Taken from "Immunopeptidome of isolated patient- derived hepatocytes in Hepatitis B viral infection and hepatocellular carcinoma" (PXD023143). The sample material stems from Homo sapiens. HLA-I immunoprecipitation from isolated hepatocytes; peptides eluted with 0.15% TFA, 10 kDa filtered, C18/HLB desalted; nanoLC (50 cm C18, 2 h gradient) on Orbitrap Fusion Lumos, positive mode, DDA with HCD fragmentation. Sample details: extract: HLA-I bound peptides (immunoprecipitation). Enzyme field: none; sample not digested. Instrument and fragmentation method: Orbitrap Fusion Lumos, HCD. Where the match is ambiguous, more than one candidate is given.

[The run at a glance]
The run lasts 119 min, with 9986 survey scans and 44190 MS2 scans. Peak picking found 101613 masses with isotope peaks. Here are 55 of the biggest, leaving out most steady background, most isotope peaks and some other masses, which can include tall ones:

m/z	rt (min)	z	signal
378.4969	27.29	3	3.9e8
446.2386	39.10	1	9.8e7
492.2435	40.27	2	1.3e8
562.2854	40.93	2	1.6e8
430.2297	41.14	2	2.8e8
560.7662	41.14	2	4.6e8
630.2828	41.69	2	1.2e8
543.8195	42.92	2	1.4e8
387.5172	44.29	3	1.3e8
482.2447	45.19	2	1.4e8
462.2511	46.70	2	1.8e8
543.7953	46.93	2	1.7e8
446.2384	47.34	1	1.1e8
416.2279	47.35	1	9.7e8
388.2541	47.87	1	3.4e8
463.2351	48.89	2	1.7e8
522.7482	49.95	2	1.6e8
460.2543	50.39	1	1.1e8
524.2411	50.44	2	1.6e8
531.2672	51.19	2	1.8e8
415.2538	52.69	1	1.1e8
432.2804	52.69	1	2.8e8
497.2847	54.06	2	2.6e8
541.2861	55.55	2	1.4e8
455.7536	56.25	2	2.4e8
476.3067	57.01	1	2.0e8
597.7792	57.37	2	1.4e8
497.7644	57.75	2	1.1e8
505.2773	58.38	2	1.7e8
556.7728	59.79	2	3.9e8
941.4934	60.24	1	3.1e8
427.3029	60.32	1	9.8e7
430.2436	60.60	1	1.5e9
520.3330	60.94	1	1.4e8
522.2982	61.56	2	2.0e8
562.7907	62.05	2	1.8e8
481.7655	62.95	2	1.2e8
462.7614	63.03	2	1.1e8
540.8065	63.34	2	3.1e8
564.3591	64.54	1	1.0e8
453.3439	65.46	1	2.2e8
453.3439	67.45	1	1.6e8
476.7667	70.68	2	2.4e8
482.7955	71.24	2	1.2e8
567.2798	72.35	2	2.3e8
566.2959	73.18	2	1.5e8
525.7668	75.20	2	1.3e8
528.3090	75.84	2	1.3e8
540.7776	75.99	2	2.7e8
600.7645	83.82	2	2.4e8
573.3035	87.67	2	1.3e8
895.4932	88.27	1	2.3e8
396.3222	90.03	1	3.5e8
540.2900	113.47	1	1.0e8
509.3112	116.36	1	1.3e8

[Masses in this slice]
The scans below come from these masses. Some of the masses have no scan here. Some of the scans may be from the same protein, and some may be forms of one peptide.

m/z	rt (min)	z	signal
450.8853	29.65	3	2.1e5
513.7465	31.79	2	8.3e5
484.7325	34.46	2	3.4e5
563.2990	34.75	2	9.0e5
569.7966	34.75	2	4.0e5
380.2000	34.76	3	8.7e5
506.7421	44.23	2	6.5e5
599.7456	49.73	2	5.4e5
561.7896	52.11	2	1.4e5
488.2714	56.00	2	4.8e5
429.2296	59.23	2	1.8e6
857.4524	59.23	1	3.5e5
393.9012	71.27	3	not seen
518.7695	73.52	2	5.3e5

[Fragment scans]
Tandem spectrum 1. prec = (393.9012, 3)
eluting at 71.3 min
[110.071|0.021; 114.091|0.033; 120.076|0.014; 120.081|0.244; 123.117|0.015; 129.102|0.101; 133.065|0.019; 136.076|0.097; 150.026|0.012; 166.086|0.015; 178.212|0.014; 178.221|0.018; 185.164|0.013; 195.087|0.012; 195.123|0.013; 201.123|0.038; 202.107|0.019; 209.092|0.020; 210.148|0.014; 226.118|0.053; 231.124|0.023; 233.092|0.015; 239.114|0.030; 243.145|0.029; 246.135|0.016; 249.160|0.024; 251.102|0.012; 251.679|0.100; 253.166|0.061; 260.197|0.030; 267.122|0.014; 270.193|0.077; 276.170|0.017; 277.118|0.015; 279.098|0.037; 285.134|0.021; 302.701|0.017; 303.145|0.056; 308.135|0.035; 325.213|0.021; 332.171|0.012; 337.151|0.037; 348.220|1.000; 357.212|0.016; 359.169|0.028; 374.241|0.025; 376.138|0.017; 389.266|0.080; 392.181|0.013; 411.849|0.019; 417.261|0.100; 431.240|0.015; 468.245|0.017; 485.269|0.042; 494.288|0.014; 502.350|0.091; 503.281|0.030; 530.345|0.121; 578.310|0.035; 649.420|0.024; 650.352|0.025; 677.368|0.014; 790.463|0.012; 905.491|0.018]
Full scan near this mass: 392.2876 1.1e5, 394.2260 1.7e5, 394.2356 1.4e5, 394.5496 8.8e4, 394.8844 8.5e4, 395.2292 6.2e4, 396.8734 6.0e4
Assignments: y2+ 260.197 | y3+ 374.241 | y4+ 503.281 | y5+ 650.352 | b2+ 270.193 | b3+ 417.261 | b4+ 530.345 | y1-H2O+ 114.091 | y3-NH3+ 357.212 | y4-H2O+ 485.269 | b2-NH3+ 253.166 | a3+ 389.266 | a4+ 502.350 | imm. F 120.081
Match: LRFLFENKL
P(correct): 0.99
Source protein: Cell division cycle protein 16 homolog (CDC16, Q13042)
Further peaks fit a co-eluting peptide: LYDIVFKHF [z=3] - y1+ 166.086 | y2+ 303.145 | b3+ 392.181 | y3+ 431.240 | y4+ 578.310 | y6+ 790.463 | y7+ 905.491

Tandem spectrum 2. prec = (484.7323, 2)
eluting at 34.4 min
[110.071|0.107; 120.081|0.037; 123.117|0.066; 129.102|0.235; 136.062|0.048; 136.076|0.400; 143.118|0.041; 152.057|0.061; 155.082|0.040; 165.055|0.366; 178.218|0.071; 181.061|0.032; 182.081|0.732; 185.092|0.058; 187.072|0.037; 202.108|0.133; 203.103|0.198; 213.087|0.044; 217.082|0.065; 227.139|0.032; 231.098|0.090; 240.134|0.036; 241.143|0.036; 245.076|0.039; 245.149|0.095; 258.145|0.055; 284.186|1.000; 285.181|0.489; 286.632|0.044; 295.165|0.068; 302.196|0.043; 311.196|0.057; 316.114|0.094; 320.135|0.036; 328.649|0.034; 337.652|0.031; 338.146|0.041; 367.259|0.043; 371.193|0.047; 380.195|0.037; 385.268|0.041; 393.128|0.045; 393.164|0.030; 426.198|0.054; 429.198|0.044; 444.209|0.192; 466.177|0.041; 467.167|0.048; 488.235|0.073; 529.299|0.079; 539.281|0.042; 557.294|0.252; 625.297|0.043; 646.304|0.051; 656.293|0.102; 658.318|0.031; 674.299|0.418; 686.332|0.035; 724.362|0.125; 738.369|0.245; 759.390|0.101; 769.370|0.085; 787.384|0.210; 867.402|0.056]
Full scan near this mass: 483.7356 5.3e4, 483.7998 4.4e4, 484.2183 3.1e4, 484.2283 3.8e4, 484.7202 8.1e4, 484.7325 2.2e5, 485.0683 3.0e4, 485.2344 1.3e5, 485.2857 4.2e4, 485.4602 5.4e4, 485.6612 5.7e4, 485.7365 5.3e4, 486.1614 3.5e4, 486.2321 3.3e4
Assignments: y1+ 182.081 | y2+ 295.165 | y6+ 738.369 | y7+ 867.402 | b2+ 231.098 | b4+ 488.235 | b6+ 674.299 | b6++ 337.652 | b7+ 787.384 | b2-H2O+ 213.087 | b6-H2O+ 656.293 | b6-H2O++ 328.649 | b7-H2O+ 769.370 | a2+ 203.103 | a6+ 646.304 | a7+ 759.390 | internal EGE 316.114 | internal EGEI 429.198 | internal EKEG 444.209 | imm. Y 136.076
Match: TEKEGEIY
P(correct): 0.98
Source protein: Cysteine and glycine-rich protein 2 (CSRP2, Q16527)

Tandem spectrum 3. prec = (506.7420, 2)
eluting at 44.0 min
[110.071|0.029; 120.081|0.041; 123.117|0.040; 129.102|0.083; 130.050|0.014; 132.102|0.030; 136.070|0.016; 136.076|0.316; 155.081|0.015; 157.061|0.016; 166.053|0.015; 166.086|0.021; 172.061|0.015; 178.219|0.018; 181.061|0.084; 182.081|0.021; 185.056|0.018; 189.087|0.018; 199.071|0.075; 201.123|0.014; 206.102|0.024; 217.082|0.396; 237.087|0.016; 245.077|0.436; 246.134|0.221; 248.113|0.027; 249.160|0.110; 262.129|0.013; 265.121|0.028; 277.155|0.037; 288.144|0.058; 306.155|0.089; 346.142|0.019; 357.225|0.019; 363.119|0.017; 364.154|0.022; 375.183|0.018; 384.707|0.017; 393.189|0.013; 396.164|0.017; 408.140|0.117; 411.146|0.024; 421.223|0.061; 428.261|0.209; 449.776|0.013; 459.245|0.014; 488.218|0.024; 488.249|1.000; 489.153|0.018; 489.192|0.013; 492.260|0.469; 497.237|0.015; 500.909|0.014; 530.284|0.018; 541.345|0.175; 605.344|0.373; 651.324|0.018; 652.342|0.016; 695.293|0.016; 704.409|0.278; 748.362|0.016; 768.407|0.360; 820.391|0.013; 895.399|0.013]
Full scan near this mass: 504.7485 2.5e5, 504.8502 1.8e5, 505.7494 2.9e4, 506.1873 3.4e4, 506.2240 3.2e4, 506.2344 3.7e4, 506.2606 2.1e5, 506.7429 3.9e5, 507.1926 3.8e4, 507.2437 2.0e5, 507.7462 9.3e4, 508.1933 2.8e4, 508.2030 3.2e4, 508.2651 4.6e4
Assignments: y2+ 265.121 | y3+ 421.223 | y4+ 492.260 | y5+ 605.344 | y6+ 768.407 | y6++ 384.707 | b2+ 245.077 | b3+ 408.140 | b6+ 748.362 | b7+ 895.399 | y2-CH4SO+ 201.123 | y3-CH4SO+ 357.225 | y4-CH4SO+ 428.261 | y5-CH4SO+ 541.345 | y6-CH4SO+ 704.409 | a2+ 217.082 | internal YI-CO 249.160 | internal YI 277.155 | internal ARM(ox) 375.183 | imm. Y 136.076
Match: DEYIARM(ox)V
P(correct): 0.99
Source protein: Tuberin (TSC2, P49815)

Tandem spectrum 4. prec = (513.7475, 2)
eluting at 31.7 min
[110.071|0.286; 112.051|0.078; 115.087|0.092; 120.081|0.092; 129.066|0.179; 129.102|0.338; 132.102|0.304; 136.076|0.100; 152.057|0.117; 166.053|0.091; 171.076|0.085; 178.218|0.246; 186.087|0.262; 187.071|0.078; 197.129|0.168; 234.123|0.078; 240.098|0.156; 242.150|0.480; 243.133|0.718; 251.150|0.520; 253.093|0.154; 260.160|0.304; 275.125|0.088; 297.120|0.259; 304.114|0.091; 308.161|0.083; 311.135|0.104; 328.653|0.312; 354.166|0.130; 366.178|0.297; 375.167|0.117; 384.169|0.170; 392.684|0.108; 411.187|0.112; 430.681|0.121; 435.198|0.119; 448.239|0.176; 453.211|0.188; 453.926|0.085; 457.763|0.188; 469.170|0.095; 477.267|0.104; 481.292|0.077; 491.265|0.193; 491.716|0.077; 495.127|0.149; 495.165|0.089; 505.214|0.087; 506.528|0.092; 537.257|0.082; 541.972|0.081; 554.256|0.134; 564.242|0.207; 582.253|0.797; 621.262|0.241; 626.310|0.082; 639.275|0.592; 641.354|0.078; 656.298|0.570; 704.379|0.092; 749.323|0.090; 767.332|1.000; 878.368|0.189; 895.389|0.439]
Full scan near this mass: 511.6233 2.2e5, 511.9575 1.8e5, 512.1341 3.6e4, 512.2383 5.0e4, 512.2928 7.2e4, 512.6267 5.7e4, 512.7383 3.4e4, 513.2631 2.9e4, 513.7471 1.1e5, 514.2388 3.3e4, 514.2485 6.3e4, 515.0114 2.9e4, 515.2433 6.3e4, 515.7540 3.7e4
Assignments: y1+ 132.102 | y2+ 260.160 | b2+ 251.150 | b3+ 366.178 | b4+ 453.211 | b5+ 582.253 | b6+ 639.275 | b7+ 767.332 | b7++ 384.169 | b8+ 895.389 | y2-H2O+ 242.150 | y2-NH3+ 243.133 | b4-H2O+ 435.198 | b5-H2O+ 564.242 | b6-H2O+ 621.262 | b6-H2O++ 311.135 | b7-H2O+ 749.323 | b7-H2O++ 375.167 | b8-NH3+ 878.368 | a5+ 554.256 | internal GQ 186.087 | internal EG 187.071 | internal HD 253.093 | internal HDSE 469.170 | imm. H 110.071
Match: LHDSEGQQL
P(correct): 0.99
Source protein: Serine/threonine-protein kinase MRCK alpha (CDC42BPA, Q5VT25)

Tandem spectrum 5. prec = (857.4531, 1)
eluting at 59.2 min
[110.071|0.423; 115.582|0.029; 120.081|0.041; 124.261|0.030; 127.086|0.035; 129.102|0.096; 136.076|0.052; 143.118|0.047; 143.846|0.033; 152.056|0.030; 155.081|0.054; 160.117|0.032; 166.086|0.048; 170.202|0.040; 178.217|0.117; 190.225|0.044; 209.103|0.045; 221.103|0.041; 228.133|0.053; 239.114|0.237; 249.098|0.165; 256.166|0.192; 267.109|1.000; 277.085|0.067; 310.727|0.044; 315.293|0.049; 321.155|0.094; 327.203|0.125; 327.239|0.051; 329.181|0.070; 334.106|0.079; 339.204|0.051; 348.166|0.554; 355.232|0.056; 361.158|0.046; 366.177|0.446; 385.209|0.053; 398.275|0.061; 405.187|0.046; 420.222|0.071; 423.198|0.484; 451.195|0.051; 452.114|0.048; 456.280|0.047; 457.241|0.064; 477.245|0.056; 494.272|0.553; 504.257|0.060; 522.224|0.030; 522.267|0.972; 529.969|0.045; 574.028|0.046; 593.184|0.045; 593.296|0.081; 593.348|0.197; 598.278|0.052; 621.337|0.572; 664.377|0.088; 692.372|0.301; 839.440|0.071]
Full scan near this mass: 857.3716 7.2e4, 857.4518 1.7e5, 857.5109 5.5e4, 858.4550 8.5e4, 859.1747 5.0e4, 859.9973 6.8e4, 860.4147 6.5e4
Assignments: y1+ 166.086 | b2+ 267.109 | b3+ 366.177 | b4+ 423.198 | b5+ 522.267 | b6+ 621.337 | b7+ 692.372 | b4-H2O+ 405.187 | b5-H2O+ 504.257 | a2+ 239.114 | a5+ 494.272 | a7+ 664.377 | prec-H2O+ 839.440 | internal VGV 256.166 | internal GVVA 327.203 | internal VGVV 355.232 | internal EVGV 385.209 | imm. H 110.071 | imm. F 120.081
Match: HEVGVVAF
P(correct): 0.99
Source protein: Cell division cycle protein 16 homolog (CDC16, Q13042)

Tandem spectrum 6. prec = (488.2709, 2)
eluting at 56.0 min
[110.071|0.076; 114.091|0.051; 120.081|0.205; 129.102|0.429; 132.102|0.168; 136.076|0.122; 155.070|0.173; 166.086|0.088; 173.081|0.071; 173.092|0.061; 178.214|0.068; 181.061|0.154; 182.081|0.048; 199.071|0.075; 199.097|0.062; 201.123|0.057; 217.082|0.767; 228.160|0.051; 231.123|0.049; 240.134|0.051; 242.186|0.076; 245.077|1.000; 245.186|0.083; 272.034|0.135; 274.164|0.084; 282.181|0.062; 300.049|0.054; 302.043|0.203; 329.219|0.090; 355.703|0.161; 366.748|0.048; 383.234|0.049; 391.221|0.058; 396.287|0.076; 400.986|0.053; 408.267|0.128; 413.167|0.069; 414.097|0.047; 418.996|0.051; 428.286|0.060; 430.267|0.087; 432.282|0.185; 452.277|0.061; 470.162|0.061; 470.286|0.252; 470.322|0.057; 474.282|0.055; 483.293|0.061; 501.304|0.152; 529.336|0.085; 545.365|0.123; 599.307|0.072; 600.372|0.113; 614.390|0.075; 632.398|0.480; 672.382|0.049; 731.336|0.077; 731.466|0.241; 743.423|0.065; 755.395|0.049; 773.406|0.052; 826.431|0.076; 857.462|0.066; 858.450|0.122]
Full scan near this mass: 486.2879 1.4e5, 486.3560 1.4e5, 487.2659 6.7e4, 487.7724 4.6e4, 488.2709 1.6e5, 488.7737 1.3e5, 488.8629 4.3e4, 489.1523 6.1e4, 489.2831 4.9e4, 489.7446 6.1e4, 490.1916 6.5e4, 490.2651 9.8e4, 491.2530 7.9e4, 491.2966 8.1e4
Assignments: y1+ 132.102 | y4+ 432.282 | y5+ 545.365 | y6+ 632.398 | y7+ 731.466 | b2+ 245.077 | b7+ 773.406 | y1-H2O+ 114.091 | y6-H2O+ 614.390 | b4-H2O+ 413.167 | b7-H2O+ 755.395 | b8-H2O+ 826.431 | a2+ 217.082 | internal TA 173.092 | internal SL 201.123 | internal LK 242.186 | internal SLK 329.219 | internal VSLK 428.286 | internal SLKT 430.267
Match: DEVSLKTAI
P(correct): 0.99
Source protein: Disheveled-associated activator of morphogenesis 1 (DAAM1, Q9Y4D1)

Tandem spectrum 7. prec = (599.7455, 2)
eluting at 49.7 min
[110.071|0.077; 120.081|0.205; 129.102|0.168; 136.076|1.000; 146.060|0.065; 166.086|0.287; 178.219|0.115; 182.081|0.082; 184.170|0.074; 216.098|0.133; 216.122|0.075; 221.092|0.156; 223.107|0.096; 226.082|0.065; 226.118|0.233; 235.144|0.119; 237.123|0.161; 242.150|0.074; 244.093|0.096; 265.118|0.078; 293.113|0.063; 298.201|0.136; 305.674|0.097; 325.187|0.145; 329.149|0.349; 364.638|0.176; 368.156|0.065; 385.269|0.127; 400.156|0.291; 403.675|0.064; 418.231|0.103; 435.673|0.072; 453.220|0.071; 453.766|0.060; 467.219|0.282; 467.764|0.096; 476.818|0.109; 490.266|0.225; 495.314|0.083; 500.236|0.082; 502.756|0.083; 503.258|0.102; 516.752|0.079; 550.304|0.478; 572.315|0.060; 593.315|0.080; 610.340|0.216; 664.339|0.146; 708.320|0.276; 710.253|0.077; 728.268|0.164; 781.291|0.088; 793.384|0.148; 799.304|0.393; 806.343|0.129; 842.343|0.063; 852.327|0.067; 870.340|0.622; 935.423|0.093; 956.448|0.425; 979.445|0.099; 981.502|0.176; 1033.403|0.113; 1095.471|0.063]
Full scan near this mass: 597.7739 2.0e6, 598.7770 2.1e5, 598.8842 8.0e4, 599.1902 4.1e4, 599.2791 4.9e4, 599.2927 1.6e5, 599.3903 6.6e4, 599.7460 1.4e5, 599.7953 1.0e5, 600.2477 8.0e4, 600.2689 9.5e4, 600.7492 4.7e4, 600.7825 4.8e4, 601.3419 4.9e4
Assignments: y1+ 166.086 | y2+ 329.149 | b6+ 728.268 | b6++ 364.638 | b7+ 799.304 | b7++ 400.156 | b8+ 870.340 | b8++ 435.673 | b9+ 1033.403 | b6-H2O+ 710.253 | b7-H2O+ 781.291 | b8-CH4SO+ 806.343 | b8-H2O+ 852.327 | a8+ 842.343 | imm. H 110.071 | imm. F 120.081 | imm. Y 136.076
Match: EHDQAM(ox)AAYF
P(correct): 0.90
Source protein: Cell division cycle protein 16 homolog (CDC16, Q13042)

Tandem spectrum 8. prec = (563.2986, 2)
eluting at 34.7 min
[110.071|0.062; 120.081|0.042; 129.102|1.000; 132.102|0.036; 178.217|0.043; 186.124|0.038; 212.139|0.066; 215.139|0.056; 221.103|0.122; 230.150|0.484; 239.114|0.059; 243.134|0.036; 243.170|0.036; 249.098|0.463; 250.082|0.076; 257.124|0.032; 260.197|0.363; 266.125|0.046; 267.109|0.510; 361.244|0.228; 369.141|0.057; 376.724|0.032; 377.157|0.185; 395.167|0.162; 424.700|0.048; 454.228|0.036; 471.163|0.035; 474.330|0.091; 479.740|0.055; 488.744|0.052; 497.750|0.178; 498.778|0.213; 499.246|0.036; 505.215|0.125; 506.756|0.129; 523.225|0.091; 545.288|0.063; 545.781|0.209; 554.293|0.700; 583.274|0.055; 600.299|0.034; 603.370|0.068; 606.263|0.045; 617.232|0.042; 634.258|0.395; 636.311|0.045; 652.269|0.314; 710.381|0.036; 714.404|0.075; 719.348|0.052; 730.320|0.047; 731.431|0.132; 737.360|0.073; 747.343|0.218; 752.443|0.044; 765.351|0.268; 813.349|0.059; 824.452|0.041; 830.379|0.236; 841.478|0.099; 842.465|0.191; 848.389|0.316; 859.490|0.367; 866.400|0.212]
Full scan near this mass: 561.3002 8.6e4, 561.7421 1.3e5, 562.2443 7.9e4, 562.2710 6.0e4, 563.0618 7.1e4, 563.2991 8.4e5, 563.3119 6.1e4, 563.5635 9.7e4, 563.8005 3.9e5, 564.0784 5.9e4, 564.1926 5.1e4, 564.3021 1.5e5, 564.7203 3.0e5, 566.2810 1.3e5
Assignments: y1+ 132.102 | y2+ 260.197 | y3+ 361.244 | y4+ 474.330 | y5+ 603.370 | y6+ 731.431 | y7+ 859.490 | y8++ 498.778 | b2+ 267.109 | b3+ 395.167 | b4+ 523.225 | b5+ 652.269 | b6+ 765.351 | b7+ 866.400 | b8++ 497.750 | y2-NH3+ 243.170 | y6-NH3+ 714.404 | y7-H2O+ 841.478 | y7-NH3+ 842.465 | b2-H2O+ 249.098 | b3-H2O+ 377.157 | b4-H2O+ 505.215 | b5-H2O+ 634.258 | b6-H2O+ 747.343 | b7-H2O+ 848.389 | b7-H2O++ 424.700 | b8-H2O++ 488.744 | a2+ 239.114 | a6+ 737.360 | prec-H2O++ 554.293 | internal TK-H2O 212.139 | internal IT 215.139 | internal TK 230.150 | internal EI 243.134 | internal QQ 257.124 | internal HQ 266.125 | imm. H 110.071
Match: EHQQEITKL
P(correct): 0.99
Source protein: Serine/threonine-protein kinase MRCK alpha (CDC42BPA, Q5VT25)

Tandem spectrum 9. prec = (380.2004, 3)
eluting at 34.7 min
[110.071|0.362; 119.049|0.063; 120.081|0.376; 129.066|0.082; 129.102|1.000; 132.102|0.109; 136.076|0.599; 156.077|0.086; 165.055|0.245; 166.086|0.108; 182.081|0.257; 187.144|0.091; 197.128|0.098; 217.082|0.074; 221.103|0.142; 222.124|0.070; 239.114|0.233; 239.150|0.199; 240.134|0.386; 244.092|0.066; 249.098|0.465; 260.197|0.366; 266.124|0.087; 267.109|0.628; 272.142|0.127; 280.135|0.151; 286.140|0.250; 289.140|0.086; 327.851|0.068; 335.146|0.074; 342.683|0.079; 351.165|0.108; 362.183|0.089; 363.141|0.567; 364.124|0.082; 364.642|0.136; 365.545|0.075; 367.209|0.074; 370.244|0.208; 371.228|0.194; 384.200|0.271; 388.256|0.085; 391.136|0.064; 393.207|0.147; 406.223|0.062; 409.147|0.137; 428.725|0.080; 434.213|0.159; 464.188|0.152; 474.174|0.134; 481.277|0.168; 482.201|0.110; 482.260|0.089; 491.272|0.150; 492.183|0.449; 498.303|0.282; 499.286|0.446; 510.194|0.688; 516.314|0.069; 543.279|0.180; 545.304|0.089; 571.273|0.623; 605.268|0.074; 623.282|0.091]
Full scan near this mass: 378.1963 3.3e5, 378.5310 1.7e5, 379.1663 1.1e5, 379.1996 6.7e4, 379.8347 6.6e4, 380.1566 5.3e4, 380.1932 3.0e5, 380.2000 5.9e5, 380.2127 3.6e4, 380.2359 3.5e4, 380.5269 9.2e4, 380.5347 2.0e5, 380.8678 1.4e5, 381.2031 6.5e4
Assignments: y1+ 132.102 | y2+ 260.197 | y3+ 388.256 | y4+ 516.314 | b2+ 267.109 | b4+ 510.194 | b5+ 623.282 | y3-H2O+ 370.244 | y3-NH3+ 371.228 | y4-H2O+ 498.303 | y4-NH3+ 499.286 | b2-H2O+ 249.098 | b3-H2O+ 363.141 | b3-NH3+ 364.124 | b4-H2O+ 492.183 | b5-H2O+ 605.268 | a2+ 239.114 | a4+ 482.201 | imm. H 110.071
Match: EHNELQQKL
P(correct): 0.99
Source protein: Disheveled-associated activator of morphogenesis 1 (DAAM1, Q9Y4D1)

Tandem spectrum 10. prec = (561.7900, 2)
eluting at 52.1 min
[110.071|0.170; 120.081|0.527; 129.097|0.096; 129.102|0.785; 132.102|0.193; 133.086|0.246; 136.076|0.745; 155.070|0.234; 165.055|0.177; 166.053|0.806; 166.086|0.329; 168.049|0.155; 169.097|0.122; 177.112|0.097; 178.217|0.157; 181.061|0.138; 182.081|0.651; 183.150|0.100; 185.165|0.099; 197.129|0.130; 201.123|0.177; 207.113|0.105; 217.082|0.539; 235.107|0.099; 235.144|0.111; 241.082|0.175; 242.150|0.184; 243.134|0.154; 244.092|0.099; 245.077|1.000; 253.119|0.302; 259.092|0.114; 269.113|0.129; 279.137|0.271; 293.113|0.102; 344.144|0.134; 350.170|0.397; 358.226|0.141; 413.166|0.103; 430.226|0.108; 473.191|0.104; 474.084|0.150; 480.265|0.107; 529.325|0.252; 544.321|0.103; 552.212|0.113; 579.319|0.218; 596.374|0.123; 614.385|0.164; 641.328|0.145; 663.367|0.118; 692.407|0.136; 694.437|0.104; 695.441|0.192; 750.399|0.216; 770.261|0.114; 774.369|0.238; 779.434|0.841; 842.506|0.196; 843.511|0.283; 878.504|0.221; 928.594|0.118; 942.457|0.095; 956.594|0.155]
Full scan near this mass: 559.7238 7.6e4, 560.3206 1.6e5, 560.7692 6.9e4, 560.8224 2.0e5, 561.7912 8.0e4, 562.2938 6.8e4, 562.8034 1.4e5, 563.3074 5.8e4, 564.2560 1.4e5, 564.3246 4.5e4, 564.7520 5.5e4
Against scan 6, this peptide measures about 147.04 Da heavier. Recurring here: that scan's b2+. Moved by the same mass: that scan's y1+ to 279.137 (y2+ here), y4+ to 579.319 (y5+ here), y5+ to 692.407 (y6+ here), y6+ to 779.434 (y7+ here), y7+ to 878.504 (y8+ here).
Assignments: y1+ 166.053 | y2+ 279.137 | y3+ 350.170 | y5+ 579.319 | y6+ 692.407 | y7+ 779.434 | y8+ 878.504 | b2+ 245.077 | b3+ 344.144 | b4-H2O+ 413.166 | a2+ 217.082
Match: DEVSLKTAIM(ox)
P(correct): 0.99
Source protein: Disheveled-associated activator of morphogenesis 1 (DAAM1, Q9Y4D1)

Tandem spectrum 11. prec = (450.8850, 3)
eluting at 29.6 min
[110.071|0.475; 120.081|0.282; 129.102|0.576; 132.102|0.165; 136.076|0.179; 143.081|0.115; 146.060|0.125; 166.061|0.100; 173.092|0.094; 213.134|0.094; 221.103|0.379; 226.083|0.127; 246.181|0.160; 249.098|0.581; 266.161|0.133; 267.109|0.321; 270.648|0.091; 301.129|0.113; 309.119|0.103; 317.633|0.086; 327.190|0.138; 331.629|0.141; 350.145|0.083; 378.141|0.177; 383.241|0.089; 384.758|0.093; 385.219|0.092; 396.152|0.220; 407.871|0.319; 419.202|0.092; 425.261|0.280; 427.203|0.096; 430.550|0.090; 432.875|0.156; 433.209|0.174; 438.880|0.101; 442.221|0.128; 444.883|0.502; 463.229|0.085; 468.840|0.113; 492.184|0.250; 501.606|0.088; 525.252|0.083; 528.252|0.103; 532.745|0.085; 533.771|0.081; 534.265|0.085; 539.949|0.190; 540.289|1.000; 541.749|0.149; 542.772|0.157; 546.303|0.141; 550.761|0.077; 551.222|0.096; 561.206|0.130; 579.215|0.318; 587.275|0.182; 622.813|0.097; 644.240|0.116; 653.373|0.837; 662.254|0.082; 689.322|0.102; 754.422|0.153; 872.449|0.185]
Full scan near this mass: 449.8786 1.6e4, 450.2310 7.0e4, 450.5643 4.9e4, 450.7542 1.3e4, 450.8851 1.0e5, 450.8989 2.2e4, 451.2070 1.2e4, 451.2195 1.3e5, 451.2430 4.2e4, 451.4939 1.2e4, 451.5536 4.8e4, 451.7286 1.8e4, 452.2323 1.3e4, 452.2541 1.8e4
Assignments: y1+ 132.102 | y3+ 425.261 | y3++ 213.134 | y4+ 540.289 | y4++ 270.648 | y5+ 653.373 | y5++ 327.190 | y6+ 754.422 | y9++ 542.772 | y10+++ 407.871 | b2+ 267.109 | b3+ 396.152 | b9++ 541.749 | y9-H2O++ 533.771 | b2-H2O+ 249.098 | b3-H2O+ 378.141 | b4-H2O+ 492.184 | b5-H2O+ 579.215 | b9-H2O++ 532.745 | prec-H2O+++ 444.883 | internal LDR 385.219 | imm. H 110.071
Match: EHENSTLDRHL
P(correct): 0.99
Source protein: Disheveled-associated activator of morphogenesis 1 (DAAM1, Q9Y4D1)

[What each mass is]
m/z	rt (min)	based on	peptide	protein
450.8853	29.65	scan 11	EHENSTLDRHL	DAAM1
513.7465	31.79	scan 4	LHDSEGQQL	CDC42BPA
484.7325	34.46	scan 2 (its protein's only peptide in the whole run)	TEKEGEIY	CSRP2 (rests on one peptide)
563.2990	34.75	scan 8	EHQQEITKL	CDC42BPA
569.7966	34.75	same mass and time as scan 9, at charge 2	EHNELQQKL	DAAM1
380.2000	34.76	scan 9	EHNELQQKL	DAAM1
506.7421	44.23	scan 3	DEYIARM(ox)V	TSC2
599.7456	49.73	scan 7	EHDQAM(ox)AAYF	CDC16
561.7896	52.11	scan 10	DEVSLKTAIM(ox)	DAAM1
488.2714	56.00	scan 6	DEVSLKTAI	DAAM1
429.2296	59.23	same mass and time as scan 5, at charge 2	HEVGVVAF	CDC16
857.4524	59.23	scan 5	HEVGVVAF	CDC16
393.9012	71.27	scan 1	LRFLFENKL	CDC16
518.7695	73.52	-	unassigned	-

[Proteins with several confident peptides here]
- Scans 1, 5 and 7: 3 peptides of Cell division cycle protein 16 homolog (CDC16, Q13042). These scans cover residues 201-209, 349-358 and 406-413 of its 620 residues.
- Scans 4 and 8: 2 peptides of Serine/threonine-protein kinase MRCK alpha (CDC42BPA, Q5VT25). These scans cover residues 681-689 and 722-730 of its 1732 residues.
- Scans 6, 9, 10 and 11: 4 peptides of Disheveled-associated activator of morphogenesis 1 (DAAM1, Q9Y4D1). These scans cover residues 273-282, 322-332 and 458-466 of its 1078 residues.